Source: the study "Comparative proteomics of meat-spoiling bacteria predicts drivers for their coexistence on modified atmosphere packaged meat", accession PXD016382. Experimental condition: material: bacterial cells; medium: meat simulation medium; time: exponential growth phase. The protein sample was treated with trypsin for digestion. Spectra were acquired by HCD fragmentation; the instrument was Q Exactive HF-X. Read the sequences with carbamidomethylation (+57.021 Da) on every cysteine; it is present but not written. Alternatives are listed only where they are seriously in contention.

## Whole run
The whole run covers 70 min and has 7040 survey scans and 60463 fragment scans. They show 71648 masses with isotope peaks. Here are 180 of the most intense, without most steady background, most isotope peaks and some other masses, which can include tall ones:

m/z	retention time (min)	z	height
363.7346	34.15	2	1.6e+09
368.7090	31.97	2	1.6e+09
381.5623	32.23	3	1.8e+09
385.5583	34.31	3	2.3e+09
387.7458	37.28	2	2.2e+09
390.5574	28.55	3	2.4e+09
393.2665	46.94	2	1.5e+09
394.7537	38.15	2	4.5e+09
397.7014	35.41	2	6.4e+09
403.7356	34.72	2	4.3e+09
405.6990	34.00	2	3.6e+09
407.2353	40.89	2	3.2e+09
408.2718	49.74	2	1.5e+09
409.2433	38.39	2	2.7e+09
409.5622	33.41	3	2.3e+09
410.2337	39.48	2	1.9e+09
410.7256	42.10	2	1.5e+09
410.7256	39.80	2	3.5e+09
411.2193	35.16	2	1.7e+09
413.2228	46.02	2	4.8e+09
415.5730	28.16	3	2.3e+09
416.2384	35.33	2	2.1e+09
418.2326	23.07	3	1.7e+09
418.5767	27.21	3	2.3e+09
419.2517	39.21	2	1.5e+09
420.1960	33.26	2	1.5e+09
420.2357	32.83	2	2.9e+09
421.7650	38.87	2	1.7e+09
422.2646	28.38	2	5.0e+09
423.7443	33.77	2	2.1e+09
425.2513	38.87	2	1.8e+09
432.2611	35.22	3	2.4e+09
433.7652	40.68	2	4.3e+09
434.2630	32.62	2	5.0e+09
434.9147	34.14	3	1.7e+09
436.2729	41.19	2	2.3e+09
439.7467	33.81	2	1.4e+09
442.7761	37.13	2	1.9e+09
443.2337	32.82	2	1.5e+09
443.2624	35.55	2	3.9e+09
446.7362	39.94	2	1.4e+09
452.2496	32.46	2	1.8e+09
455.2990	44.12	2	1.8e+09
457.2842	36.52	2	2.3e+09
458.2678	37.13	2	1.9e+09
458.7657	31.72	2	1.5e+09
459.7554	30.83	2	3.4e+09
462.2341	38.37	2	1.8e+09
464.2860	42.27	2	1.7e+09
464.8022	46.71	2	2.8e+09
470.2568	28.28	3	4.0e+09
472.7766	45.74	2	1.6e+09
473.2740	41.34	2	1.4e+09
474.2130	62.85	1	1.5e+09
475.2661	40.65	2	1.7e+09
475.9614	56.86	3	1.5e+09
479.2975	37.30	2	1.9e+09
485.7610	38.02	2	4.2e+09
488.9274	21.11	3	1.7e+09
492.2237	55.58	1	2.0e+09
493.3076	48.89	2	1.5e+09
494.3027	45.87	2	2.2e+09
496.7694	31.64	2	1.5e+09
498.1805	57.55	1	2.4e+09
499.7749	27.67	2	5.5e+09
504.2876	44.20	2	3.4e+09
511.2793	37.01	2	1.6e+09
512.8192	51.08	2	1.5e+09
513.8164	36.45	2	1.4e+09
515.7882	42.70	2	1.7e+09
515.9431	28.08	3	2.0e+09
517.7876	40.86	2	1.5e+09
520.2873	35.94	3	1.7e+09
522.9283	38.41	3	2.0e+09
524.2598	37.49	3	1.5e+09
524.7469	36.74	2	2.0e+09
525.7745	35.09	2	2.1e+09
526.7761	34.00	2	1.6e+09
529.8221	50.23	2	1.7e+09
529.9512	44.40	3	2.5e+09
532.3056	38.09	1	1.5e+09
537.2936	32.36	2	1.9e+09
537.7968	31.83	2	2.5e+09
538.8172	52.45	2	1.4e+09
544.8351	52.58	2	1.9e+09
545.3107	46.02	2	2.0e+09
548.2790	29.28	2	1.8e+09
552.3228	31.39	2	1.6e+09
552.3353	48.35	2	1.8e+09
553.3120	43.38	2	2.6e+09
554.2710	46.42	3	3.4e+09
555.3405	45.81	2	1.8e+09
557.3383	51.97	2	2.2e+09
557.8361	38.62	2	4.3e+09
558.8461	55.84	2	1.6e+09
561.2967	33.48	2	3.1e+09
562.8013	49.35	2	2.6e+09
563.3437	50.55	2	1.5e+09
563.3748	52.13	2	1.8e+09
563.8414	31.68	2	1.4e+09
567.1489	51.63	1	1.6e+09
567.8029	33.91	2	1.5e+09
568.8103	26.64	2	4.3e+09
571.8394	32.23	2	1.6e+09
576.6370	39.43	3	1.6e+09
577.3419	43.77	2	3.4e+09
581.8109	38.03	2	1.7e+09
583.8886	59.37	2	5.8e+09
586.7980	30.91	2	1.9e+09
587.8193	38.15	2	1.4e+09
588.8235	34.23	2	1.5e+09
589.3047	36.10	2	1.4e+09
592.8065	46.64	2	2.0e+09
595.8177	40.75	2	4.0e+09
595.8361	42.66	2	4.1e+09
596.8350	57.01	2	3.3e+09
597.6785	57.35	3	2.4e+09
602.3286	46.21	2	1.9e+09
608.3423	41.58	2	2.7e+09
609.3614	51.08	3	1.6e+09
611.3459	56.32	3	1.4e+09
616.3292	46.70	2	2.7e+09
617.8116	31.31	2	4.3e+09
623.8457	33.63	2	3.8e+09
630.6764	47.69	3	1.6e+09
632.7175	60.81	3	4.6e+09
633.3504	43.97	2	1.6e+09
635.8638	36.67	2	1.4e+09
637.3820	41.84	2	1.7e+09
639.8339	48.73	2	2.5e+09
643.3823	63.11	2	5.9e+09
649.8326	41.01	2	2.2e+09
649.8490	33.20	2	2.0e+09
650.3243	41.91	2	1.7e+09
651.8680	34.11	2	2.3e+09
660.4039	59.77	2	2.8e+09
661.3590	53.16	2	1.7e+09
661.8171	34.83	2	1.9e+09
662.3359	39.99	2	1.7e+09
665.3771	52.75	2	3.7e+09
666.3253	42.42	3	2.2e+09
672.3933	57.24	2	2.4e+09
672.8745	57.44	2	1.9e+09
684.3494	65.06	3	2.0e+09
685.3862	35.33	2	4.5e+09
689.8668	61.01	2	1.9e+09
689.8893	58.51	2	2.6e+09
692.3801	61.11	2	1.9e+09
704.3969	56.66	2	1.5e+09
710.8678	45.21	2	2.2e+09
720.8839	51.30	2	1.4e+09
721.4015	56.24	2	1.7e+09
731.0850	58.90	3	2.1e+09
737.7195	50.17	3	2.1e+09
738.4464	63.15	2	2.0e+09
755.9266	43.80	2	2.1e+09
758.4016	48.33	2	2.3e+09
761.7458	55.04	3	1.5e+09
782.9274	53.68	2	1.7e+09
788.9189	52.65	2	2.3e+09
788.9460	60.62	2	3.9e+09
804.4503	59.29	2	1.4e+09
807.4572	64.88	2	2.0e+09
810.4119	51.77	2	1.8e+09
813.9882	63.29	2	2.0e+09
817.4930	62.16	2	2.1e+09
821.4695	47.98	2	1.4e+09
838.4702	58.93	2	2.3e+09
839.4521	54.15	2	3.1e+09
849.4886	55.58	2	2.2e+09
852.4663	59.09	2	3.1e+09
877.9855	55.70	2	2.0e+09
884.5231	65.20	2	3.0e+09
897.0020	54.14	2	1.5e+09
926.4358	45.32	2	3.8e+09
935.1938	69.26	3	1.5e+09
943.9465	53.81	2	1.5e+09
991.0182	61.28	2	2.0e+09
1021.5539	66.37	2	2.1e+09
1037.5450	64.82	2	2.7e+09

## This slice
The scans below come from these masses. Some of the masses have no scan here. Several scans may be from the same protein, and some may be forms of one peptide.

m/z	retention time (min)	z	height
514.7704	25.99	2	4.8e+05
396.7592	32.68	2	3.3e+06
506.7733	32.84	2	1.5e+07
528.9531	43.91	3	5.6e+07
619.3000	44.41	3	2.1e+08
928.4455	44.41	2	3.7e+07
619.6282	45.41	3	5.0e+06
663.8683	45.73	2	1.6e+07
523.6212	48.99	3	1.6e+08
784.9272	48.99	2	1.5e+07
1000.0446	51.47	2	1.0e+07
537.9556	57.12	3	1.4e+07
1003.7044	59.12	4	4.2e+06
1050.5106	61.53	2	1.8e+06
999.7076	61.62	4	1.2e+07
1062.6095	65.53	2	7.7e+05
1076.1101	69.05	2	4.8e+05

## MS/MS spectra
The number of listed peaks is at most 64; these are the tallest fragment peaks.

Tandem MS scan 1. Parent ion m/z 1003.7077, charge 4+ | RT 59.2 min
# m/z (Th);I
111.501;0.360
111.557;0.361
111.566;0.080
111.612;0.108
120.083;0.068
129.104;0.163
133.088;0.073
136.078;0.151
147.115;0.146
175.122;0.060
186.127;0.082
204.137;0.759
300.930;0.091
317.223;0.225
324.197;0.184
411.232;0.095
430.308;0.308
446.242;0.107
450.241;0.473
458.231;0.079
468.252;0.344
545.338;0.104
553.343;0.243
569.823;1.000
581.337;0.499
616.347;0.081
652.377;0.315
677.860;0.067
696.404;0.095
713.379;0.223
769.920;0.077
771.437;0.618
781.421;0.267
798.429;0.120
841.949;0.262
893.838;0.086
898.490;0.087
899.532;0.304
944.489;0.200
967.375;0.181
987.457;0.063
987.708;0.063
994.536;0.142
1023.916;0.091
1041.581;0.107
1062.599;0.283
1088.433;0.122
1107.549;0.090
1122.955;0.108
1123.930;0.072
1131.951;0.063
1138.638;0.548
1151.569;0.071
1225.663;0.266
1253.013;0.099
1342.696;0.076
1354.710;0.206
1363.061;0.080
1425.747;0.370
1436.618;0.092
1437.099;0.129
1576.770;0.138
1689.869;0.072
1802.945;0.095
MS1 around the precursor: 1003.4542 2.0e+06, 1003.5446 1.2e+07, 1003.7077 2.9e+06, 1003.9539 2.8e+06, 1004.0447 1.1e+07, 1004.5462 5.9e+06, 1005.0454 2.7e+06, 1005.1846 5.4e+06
Matched peaks: y1+ 175.122; y4+ 446.242; y6+ 616.347; y11+ 1041.581; y12+ 1138.638; y12++ 569.823; y14+ 1342.696; b15++ 893.838; b16++ 967.375; b17++ 1023.916; b18++ 1088.433; b19++ 1131.951; b21++ 1253.013; b23++ 1363.061; b19-H2O++ 1122.955; imm F 120.083; imm Y 136.078
Peptide call: EREEGNDEAHEMDEDFLESLEYGM[+15.9949]PPTGGLGIGVDR selected as M+2 (0.90)

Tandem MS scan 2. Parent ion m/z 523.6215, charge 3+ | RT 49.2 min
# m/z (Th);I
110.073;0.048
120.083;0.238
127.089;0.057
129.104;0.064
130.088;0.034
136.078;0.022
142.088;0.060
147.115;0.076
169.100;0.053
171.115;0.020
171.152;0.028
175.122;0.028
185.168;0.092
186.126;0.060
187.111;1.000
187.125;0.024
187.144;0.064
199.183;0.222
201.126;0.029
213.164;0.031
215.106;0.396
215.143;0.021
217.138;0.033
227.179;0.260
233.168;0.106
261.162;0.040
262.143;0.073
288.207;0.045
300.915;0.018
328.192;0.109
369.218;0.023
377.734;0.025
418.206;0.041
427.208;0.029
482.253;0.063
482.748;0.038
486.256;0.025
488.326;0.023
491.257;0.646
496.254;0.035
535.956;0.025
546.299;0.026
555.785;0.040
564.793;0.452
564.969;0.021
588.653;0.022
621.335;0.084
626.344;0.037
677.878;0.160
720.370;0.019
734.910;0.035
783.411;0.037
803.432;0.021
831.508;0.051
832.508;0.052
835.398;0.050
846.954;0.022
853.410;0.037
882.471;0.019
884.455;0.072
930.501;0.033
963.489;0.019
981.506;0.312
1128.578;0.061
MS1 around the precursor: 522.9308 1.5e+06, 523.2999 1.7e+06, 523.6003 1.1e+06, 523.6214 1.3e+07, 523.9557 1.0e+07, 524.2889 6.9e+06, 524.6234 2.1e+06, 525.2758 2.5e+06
Matched peaks: y1+ 147.115; y2+ 262.143; y4+ 496.254; y6+ 783.411; y7+ 884.455; y8+ 981.506; y8++ 491.257; y9+ 1128.578; y9++ 564.793; y10++ 621.335; y11++ 677.878; b2+ 215.106; b3+ 328.192; y1-H2O+ 129.104; y1-NH3+ 130.088; y8-H2O+ 963.489; y8-H2O++ 482.253; y8-NH3++ 482.748; y9-H2O++ 555.785; a2+ 187.111; internal VL-CO 185.168; internal LL-CO 199.183; internal VL 213.164; internal LL 227.179; internal LF-CO 233.168; internal LF 261.162; internal PTMR 486.256; internal PTMRPH 720.370; imm H 110.073; imm F 120.083
Peptide call: DVLLFPTMRPHDK (0.99)

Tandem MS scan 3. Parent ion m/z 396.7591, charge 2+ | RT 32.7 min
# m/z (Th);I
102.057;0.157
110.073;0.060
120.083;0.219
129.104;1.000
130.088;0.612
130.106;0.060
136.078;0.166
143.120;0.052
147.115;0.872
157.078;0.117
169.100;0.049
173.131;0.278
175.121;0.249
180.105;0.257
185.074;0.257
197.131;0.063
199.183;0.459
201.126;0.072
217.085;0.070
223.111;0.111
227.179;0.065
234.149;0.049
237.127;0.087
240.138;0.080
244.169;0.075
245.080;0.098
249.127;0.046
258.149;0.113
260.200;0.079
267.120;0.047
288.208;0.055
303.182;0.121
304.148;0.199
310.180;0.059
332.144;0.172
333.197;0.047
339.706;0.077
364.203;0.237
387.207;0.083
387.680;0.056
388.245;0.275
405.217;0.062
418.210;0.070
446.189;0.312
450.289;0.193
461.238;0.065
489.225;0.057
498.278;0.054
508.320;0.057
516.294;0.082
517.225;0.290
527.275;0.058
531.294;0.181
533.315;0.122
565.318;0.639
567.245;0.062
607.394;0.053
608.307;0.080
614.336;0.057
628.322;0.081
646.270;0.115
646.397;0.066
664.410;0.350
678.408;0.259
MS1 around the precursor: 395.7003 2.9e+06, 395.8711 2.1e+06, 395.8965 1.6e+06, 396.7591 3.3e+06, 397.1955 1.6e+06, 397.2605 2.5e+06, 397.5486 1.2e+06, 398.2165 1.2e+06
Matched peaks: y1+ 147.115; y2+ 260.200; y4+ 508.320; y5+ 607.394; y6+ 664.410; b5+ 533.315; b6+ 646.397; y1-H2O+ 129.104; y1-NH3+ 130.088; b2-NH3+ 169.100; b5-NH3+ 516.294; precursor-NH3++ 388.245; internal GVT-H2O 240.138; internal GVT 258.149; internal GVTF 405.217; imm F 120.083; y1-H2O+ M+1 130.106
Peptide call: KGVTFIK (0.95)

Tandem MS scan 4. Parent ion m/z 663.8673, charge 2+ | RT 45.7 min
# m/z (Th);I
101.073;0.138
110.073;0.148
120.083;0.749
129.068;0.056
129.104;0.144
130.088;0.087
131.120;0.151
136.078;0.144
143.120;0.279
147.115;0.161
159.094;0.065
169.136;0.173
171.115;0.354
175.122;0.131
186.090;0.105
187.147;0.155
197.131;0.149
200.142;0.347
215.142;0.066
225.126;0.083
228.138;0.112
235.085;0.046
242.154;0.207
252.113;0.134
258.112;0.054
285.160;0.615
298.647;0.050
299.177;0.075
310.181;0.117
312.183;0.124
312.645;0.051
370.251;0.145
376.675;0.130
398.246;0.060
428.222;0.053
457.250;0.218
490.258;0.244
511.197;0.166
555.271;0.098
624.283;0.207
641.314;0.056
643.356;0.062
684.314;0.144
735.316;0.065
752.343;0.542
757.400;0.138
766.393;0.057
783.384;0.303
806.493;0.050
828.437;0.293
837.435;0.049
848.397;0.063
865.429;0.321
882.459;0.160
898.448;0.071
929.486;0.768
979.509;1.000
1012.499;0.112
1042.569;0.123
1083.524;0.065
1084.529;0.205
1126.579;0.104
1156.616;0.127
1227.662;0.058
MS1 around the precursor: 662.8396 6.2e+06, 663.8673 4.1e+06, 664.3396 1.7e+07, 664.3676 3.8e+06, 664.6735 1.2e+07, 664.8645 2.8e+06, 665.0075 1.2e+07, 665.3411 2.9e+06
Matched peaks: y1+ 147.115; y2+ 310.181; y3+ 457.250; y5+ 643.356; y6+ 757.400; y7+ 828.437; y8+ 929.486; y9+ 1042.569; y10+ 1156.616; y11+ 1227.662; b2+ 171.115; b3+ 285.160; b4+ 398.246; y1-H2O+ 129.104; y1-NH3+ 130.088; a2+ 143.120; a4+ 370.251; internal ANI 299.177; imm F 120.083; imm Y 136.078
Peptide call: VANITANSVFYK (0.99)
Probably mixed in: NHSGDIQLFPVVENEHR (3+, m/z 664.34): y1+ 175.122; b2+ 252.113; y2+ 312.183; b5+ 511.197; y4+ 555.271; b6+ 624.283; y5+ 684.314; b7+ 752.343; y6+ 783.384; b8+ 865.429; y7+ 882.459; y8+ 979.509; b9+ 1012.499; y9+ 1126.579

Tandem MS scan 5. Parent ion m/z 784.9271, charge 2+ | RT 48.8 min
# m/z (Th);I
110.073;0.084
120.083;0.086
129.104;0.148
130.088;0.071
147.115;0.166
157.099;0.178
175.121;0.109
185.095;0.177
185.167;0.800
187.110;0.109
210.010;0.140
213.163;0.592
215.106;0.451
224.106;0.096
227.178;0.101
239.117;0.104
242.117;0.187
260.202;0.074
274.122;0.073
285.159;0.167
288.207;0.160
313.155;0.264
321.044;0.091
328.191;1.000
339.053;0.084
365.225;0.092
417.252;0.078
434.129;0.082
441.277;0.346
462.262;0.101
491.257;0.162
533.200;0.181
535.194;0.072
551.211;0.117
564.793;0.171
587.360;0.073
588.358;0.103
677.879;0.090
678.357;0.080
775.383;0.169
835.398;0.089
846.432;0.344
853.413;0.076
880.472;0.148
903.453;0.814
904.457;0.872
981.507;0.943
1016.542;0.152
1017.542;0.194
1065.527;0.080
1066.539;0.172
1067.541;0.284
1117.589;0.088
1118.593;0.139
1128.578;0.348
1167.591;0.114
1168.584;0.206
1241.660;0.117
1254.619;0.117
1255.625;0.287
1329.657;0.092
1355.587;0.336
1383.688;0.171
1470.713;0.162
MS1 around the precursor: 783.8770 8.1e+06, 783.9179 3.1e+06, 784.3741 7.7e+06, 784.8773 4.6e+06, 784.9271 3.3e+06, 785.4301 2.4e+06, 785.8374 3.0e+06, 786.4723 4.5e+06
The same neutral mass as scan 2, at another charge and at about the same time. The peaks in common include scan 2's b2+, b3+, y1+, y8+, y8++, y9+, y9++ and y11++.
Matched peaks: y1+ 147.115; y8+ 981.507; y8++ 491.257; y9+ 1128.578; y9++ 564.793; y10+ 1241.660; y11++ 677.879; b2+ 215.106; b3+ 328.191; b4+ 441.277; y1-H2O+ 129.104; y1-NH3+ 130.088; a2+ 187.110; imm H 110.073; imm F 120.083
Peptide call: DVLLFPTMRPHDK (0.90)

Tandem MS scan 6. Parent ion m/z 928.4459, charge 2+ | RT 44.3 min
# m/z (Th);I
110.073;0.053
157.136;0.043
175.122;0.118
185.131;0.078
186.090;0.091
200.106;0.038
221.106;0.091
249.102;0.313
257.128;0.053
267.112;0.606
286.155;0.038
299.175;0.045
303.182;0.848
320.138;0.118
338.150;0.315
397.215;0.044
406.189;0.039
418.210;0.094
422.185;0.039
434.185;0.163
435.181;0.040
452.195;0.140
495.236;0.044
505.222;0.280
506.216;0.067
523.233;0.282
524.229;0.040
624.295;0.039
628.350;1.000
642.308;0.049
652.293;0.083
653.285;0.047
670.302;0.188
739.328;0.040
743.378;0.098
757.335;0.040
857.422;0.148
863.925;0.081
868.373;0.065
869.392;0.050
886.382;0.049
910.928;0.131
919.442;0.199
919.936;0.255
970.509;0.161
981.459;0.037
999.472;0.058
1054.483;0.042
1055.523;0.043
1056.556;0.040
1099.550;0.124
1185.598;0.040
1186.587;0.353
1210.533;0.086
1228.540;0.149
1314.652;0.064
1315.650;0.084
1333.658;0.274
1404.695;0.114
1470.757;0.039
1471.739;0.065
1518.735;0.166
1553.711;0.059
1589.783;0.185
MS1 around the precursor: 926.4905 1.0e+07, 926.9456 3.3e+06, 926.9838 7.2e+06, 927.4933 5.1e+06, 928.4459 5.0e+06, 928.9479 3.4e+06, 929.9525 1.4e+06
Matched peaks: y1+ 175.122; y2+ 303.182; y3+ 418.210; y5+ 628.350; y6+ 743.378; y7+ 857.422; y8+ 970.509; y9+ 1099.550; y10+ 1186.587; y11+ 1333.658; y12+ 1404.695; y13+ 1518.735; y14+ 1589.783; y15++ 863.925; b2+ 267.112; b3+ 338.150; b4+ 452.195; b5+ 523.233; b6+ 670.302; b7+ 757.335; b8+ 886.382; b9+ 999.472; b11+ 1228.540; b14+ 1553.711; y2-NH3+ 286.155; y11-H2O+ 1315.650; b2-H2O+ 249.102; b3-H2O+ 320.138; b4-H2O+ 434.185; b5-H2O+ 505.222; b6-H2O+ 652.293; b7-H2O+ 739.328; b8-H2O+ 868.373; b8-NH3++ 435.181; b9-H2O+ 981.459; b11-H2O+ 1210.533; a5+ 495.236; a6+ 642.308; precursor-H2O++ 919.442; precursor-NH3++ 919.936; internal AN 186.090; internal ANA 257.128; imm H 110.073
Peptide call: EHANAFSELNDPIDQR (0.99)

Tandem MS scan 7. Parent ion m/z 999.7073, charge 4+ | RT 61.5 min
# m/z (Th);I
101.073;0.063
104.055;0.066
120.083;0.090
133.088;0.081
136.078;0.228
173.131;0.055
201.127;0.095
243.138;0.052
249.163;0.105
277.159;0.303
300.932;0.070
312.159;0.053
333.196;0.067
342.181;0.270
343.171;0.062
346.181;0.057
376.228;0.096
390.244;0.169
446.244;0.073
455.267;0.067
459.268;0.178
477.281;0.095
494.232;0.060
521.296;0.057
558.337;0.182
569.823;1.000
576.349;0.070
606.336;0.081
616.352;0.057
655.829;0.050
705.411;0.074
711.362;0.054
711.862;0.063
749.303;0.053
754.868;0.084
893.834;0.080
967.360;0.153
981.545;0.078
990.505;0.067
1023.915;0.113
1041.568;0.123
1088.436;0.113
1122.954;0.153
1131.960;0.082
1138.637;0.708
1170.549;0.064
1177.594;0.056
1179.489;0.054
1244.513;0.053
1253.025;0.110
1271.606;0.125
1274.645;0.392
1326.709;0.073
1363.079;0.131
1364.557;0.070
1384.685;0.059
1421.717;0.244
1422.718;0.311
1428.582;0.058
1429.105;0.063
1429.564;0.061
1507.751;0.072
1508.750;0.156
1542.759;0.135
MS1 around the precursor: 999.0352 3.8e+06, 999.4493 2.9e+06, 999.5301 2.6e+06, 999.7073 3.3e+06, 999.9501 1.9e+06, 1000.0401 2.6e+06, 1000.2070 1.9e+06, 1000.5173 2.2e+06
Matched peaks: y4+ 446.244; y6+ 616.352; y11+ 1041.568; y11++ 521.296; y12+ 1138.637; y12++ 569.823; y14+ 1326.709; b15++ 893.834; b16++ 967.360; b17++ 1023.915; b18++ 1088.436; b19++ 1131.960; b21++ 1253.025; b23++ 1363.079; b24++ 1428.582; b19-H2O++ 1122.954; b20-H2O++ 1179.489; b21-NH3++ 1244.513; internal SL-CO 173.131; internal SL 201.127; internal LE 243.138; imm M 104.055; imm F 120.083; imm Y 136.078
Peptide call: EREEGNDEAHEMDEDFLESLEYGMPPTGGLGIGVDR selected as M+2 (0.90)

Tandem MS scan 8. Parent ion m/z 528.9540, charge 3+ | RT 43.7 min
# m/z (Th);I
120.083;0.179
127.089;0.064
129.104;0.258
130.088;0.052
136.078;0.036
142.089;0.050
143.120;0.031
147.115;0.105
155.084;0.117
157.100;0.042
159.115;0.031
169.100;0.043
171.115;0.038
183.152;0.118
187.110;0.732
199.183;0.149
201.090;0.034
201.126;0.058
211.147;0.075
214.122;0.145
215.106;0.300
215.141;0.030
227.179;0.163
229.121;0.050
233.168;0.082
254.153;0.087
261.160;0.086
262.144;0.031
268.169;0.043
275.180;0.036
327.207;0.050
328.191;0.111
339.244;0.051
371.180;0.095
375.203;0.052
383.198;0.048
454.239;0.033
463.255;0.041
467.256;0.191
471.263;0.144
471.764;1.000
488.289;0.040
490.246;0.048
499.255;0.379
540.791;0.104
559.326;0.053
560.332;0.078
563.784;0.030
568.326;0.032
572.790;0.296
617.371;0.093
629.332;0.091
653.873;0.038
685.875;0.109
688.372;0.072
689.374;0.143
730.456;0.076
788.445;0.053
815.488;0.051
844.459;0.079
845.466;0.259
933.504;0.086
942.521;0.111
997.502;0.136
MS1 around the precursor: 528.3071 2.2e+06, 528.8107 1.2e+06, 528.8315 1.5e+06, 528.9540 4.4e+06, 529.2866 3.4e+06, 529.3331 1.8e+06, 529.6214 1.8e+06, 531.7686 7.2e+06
Compared with scan 2, this peptide measures about 16.00 Da heavier. Recurring here: scan 2's b2+, b3+, y1+ and y2+. Shifted by that mass, divided by the ion's charge: scan 2's y8+ to 997.502, y8++ to 499.255, y9++ to 572.790, y10++ to 629.332, y11++ to 685.875.
Matched peaks: y1+ 147.115; y2+ 262.144; y8+ 997.502; y8++ 499.255; y9++ 572.790; y10++ 629.332; y11++ 685.875; b2+ 215.106; b3+ 328.191; y1-H2O+ 129.104; y1-NH3+ 130.088; y8-CH4SO+ 933.504; y8-CH4SO++ 467.256; y8-H2O++ 490.246; y9-CH4SO++ 540.791; y9-H2O++ 563.784; y11-CH4SO++ 653.873; a2+ 187.110; imm F 120.083
Peptide call: DVLLFPTM[+15.9949]RPHDK (0.99)

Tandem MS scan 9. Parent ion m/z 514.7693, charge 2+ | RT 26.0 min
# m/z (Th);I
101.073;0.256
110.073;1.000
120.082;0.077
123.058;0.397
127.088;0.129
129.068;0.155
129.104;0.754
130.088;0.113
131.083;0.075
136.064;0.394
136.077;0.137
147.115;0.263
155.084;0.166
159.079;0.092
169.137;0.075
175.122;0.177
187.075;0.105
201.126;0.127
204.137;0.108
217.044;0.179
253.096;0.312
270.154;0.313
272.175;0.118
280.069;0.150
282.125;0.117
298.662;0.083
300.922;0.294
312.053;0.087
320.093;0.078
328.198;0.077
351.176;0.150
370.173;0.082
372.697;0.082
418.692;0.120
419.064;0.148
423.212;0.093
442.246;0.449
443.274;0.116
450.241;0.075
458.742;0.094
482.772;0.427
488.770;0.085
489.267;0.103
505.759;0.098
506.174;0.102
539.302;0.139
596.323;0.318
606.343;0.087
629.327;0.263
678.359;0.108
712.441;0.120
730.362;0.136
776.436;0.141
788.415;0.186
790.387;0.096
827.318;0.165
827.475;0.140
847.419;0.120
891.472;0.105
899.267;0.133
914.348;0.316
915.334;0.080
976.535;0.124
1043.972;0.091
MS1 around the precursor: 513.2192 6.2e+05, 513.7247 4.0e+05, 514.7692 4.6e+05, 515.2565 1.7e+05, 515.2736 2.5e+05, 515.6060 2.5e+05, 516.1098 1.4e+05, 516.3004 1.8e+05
Matched peaks: y1+ 147.115; y2+ 204.137; y3+ 351.176; y4+ 450.241; y6+ 606.343; y8+ 776.436; y9+ 891.472; b2+ 253.096; b4+ 423.212; b7+ 678.359; y1-H2O+ 129.104; y1-NH3+ 130.088; y8-CH4SO+ 712.441; y9-CH4SO+ 827.475; precursor-CH4SO++ 482.772; precursor-H2O++ 505.759; imm H 110.073
Peptide call: HDAVGVVM[+15.9949]GK (0.99)

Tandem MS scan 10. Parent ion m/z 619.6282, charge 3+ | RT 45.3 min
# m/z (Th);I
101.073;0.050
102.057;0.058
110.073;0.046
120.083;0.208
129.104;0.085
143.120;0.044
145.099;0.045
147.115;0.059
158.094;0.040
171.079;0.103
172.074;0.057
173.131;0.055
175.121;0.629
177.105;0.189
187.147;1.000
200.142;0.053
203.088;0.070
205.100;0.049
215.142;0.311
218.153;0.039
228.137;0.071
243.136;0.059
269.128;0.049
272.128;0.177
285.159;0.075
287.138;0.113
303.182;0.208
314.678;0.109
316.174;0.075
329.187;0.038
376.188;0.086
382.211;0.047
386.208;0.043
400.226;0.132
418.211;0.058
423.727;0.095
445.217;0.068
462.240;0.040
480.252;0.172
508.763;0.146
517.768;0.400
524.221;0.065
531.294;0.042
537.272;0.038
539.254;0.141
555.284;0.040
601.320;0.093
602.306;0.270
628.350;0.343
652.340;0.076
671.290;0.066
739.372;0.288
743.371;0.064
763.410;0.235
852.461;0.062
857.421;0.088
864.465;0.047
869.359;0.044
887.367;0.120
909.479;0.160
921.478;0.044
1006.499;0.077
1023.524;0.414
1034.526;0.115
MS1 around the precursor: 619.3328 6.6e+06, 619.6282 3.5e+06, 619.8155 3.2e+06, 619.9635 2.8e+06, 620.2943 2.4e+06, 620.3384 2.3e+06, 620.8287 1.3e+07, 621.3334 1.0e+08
Relative to scan 6, this peptide measures about 0.99 Da heavier. The peaks in common include that scan's y1+, y2+, y3+, y5+, y6+ and y7+. Shifted by that mass: that scan's b5+ to 524.221, b6+ to 671.290, b8+ to 887.367.
Matched peaks: y1+ 175.121; y2+ 303.182; y3+ 418.211; y4+ 531.294; y5+ 628.350; y5++ 314.678; y6+ 743.371; y7+ 857.421; b5+ 524.221; b6+ 671.290; b8+ 887.367; y1-NH3+ 158.094; b8-H2O+ 869.359; a1+ 102.057; imm Q 101.073; imm H 110.073; imm F 120.083
Peptide call: EHAN[+0.9840]AFSELNDPIDQR (0.90)

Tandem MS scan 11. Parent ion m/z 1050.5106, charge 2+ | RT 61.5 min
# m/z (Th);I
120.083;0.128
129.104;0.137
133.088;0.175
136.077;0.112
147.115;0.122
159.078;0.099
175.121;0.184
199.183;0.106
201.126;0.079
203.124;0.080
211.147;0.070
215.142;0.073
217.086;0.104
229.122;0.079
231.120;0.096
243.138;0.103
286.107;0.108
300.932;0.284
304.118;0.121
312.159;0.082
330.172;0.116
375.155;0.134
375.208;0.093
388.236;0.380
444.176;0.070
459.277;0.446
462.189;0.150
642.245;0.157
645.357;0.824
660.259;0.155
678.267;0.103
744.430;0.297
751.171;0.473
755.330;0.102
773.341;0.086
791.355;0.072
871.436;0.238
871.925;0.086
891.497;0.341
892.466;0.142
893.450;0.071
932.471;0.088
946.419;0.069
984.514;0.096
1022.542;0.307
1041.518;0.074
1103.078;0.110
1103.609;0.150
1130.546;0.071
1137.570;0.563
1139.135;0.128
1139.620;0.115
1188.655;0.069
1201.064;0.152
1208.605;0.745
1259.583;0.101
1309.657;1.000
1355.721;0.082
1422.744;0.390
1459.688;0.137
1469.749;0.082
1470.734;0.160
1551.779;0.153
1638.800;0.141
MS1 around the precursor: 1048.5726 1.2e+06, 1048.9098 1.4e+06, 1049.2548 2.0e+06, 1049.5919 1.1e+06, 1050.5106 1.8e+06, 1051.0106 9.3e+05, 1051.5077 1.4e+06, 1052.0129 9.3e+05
Matched peaks: y1+ 175.121; y4+ 388.236; y5+ 459.277; y6+ 645.357; y7+ 744.430; y8+ 891.497; y9+ 1022.542; y10+ 1137.570; y11+ 1208.605; y12+ 1309.657; y13+ 1422.744; y14+ 1551.779; y15+ 1638.800; b2+ 159.078; b4+ 375.155; b5+ 462.189; b7+ 678.267; b8+ 791.355; b5-H2O+ 444.176; b7-H2O+ 660.259; b8-H2O+ 773.341; internal LT 215.142; internal TD 217.086; internal EL 243.138; internal STD-H2O 286.107; internal STD 304.118; internal SEL-H2O 312.159; internal SEL 330.172; imm F 120.083
Peptide call: ASTDSSELTADMFVWAGGVR (0.90)

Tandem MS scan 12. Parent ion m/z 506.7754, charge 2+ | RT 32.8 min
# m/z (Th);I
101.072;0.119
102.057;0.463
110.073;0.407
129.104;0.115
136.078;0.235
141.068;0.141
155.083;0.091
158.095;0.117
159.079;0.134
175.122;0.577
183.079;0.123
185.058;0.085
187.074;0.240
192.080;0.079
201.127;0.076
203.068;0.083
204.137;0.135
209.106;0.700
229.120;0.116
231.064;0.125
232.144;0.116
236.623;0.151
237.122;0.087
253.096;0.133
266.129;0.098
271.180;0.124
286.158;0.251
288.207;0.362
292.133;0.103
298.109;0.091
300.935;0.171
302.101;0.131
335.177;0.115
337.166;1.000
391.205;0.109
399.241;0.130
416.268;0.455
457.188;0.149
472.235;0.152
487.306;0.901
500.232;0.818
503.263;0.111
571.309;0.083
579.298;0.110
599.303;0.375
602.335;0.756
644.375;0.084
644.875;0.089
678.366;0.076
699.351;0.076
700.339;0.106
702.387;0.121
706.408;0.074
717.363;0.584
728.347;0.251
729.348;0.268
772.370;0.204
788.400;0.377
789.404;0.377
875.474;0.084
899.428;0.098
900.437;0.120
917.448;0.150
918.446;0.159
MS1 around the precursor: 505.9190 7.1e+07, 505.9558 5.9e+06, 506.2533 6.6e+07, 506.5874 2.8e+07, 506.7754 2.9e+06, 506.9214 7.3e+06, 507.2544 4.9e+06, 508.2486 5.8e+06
Relative to scan 9, this peptide measures about 15.99 Da lighter. Shared peaks include scan 9's b2+, b7+ and y2+. Shifted by that mass: scan 9's y9+ to 875.474.
Matched peaks: y2+ 204.137; y3+ 335.177; y9+ 875.474; b2+ 253.096; b6+ 579.298; b7+ 678.366; y1-H2O+ 129.104; imm H 110.073
Peptide call: HDAVGVVMGK (0.90)
Probably mixed in: AHQYVEADDAQLR (3+, m/z 505.92): y1+ 175.122; b2+ 209.106; y2+ 288.207; b3+ 337.166; y3+ 416.268; y4+ 487.306; b4+ 500.232; b5+ 599.303; y5+ 602.335; y6+ 717.363; b6+ 728.347; y7+ 788.400; y8+ 917.448

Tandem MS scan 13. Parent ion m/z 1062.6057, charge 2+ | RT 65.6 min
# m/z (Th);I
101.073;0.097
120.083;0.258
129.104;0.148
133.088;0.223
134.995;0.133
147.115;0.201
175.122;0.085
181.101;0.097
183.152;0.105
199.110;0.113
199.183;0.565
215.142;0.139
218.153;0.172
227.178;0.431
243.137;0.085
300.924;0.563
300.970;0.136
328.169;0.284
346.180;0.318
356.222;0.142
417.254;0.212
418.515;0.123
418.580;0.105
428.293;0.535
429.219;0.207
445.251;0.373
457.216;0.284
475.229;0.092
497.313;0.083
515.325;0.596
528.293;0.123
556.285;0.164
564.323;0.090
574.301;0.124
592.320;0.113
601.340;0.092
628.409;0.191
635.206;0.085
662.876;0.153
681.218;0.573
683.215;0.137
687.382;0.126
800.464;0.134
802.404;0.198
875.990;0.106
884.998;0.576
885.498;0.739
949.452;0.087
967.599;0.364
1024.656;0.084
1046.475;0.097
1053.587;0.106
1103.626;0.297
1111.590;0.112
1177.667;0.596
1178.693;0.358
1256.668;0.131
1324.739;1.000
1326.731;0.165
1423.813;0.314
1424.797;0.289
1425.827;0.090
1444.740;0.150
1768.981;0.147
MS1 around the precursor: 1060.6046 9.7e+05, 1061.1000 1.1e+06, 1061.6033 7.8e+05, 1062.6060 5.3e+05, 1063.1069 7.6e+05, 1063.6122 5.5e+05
Matched peaks: y1+ 147.115; y2+ 218.153; y4+ 428.293; y5+ 515.325; y6+ 628.409; y9+ 967.599; y11+ 1177.667; y12+ 1324.739; y12++ 662.876; y13+ 1423.813; y16+ 1768.981; y16++ 884.998; b2+ 227.178; b3+ 356.222; b7+ 800.464; y1-H2O+ 129.104; y5-H2O+ 497.313; y10-NH3+ 1103.626; y16-H2O++ 875.990; a2+ 199.183; precursor-H2O++ 1053.587; internal PT-H2O 181.101; internal PT 199.110; internal IE-CO 215.142; internal IE 243.137; internal PTF-H2O 328.169; internal PTF 346.180; internal PTFV 445.251; internal PTFVF 592.320; imm F 120.083; y16++ M+1 885.498
Peptide call: LIEPTFVFGH[+15.9949]PLEISPLAK (0.75) or another sequence or form (0.25)

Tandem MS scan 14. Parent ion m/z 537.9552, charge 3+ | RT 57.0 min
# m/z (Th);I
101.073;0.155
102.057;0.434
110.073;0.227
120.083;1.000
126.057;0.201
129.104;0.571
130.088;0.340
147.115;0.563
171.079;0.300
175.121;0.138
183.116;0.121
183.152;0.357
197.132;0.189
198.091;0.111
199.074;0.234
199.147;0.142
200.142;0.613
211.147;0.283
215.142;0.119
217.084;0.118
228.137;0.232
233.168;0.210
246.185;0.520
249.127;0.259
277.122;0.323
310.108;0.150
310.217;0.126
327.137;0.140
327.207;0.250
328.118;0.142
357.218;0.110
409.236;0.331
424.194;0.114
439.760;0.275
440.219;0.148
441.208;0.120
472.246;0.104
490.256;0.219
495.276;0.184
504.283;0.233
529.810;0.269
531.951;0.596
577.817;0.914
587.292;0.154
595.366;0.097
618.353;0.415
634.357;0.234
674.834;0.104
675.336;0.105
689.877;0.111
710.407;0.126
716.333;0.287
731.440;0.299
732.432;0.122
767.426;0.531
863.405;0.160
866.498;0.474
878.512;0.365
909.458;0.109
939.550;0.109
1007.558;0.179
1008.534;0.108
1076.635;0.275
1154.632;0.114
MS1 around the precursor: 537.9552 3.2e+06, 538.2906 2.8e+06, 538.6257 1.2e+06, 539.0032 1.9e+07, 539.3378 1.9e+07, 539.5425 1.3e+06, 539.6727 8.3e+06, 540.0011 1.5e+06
Matched peaks: y1+ 147.115; y2+ 246.185; y4+ 490.256; y5+ 618.353; y6+ 731.440; y7+ 878.512; y7++ 439.760; y8+ 1007.558; y8++ 504.283; y9+ 1154.632; y9++ 577.817; y10++ 634.357; y1-H2O+ 129.104; y1-NH3+ 130.088; y3-H2O+ 357.218; y4-H2O+ 472.246; y8-H2O++ 495.276; y11-H2O++ 689.877; b2-H2O+ 198.091; b2-NH3+ 199.074; b3-H2O+ 327.137; b3-NH3+ 328.118; b4-H2O+ 440.219; b4-NH3+ 441.208; b5-H2O+ 587.292; b6-H2O+ 716.333; b7-H2O+ 863.405; b11-H2O++ 674.834; b11-NH3++ 675.336; a1+ 101.073; precursor-H2O+++ 531.951; internal SE 217.084; internal FE-CO 249.127; internal FE 277.122; internal FEF 424.194; imm E 102.057; imm F 120.083
Peptide call: QSEIFEFLKDEVK (0.99)

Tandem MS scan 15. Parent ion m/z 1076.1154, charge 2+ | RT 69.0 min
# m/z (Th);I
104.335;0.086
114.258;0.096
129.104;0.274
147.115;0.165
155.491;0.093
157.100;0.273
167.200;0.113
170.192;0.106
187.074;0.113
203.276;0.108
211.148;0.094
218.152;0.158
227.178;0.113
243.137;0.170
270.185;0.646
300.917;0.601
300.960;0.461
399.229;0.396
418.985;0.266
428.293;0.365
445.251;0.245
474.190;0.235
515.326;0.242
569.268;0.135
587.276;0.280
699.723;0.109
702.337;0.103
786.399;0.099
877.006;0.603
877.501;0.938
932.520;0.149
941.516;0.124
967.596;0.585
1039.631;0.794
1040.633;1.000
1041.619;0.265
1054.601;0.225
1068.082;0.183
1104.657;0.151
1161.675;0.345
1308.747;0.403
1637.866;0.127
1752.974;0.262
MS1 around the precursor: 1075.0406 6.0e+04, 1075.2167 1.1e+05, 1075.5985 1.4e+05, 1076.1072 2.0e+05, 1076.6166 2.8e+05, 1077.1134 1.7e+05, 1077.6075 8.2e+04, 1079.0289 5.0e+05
Matched peaks: y1+ 147.115; y2+ 218.152; y4+ 428.293; y5+ 515.326; y9+ 967.596; y10+ 1104.657; y11+ 1161.675; y12+ 1308.747; y16+ 1752.974; y16++ 877.006; y17++ 941.516; b1+ 157.100; b2+ 270.185; b3+ 399.229; y17-H2O++ 932.520; a1+ 129.104; internal PTFV 445.251; y16++ M+1 877.501
Peptide call: [+43.0058]-LIEPTFVFGHPLEISPLAK (0.85) or another sequence or form (0.15)

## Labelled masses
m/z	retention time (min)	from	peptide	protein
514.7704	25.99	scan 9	HDAVGVVM[+15.9949]GK	NAD(P)/FAD-dependent oxidoreductase (A0A1D2KPG2)
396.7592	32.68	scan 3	KGVTFIK	NAD(P)/FAD-dependent oxidoreductase (A0A1D2KPG2)
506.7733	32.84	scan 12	HDAVGVVMGK	NAD(P)/FAD-dependent oxidoreductase (A0A1D2KPG2)
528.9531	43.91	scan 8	DVLLFPTM[+15.9949]RPHDK	lysS
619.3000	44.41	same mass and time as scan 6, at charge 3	EHANAFSELNDPIDQR	lysS
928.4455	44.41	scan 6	EHANAFSELNDPIDQR	lysS
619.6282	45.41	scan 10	EHAN[+0.9840]AFSELNDPIDQR	lysS
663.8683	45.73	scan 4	VANITANSVFYK	NAD(P)/FAD-dependent oxidoreductase (A0A1D2KPG2)
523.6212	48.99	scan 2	DVLLFPTMRPHDK	lysS
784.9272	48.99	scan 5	DVLLFPTMRPHDK	lysS
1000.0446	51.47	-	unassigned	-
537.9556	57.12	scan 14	QSEIFEFLKDEVK	lexA
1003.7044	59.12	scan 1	EREEGNDEAHEMDEDFLESLEYGM[+15.9949]PPTGGLGIGVDR selected as M+2	lysS
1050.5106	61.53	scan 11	ASTDSSELTADMFVWAGGVR	NAD(P)/FAD-dependent oxidoreductase (A0A1D2KPG2)
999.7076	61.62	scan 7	EREEGNDEAHEMDEDFLESLEYGMPPTGGLGIGVDR selected as M+2	lysS
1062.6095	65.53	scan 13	LIEPTFVFGH[+15.9949]PLEISPLAK (uncertain)	lysS, if the peptide is right
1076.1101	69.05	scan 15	[+43.0058]-LIEPTFVFGHPLEISPLAK	lysS

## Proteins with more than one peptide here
- Scans 1, 2, 5, 6, 7, 8, 10 and 15: 4 peptides of Lysine--tRNA ligase (lysS, A0A291BXU3). These scans cover residues 384-402, 422-437, 446-481 and 494-506 of its 506 residues. Scan 13 may belong here too.
- Scans 3, 4, 9, 11 and 12: 4 peptides of NAD(P)/FAD-dependent oxidoreductase (CNY62_03435, A0A1D2KPG2). These scans cover residues 215-221, 224-235, 239-258 and 351-360 of its 404 residues.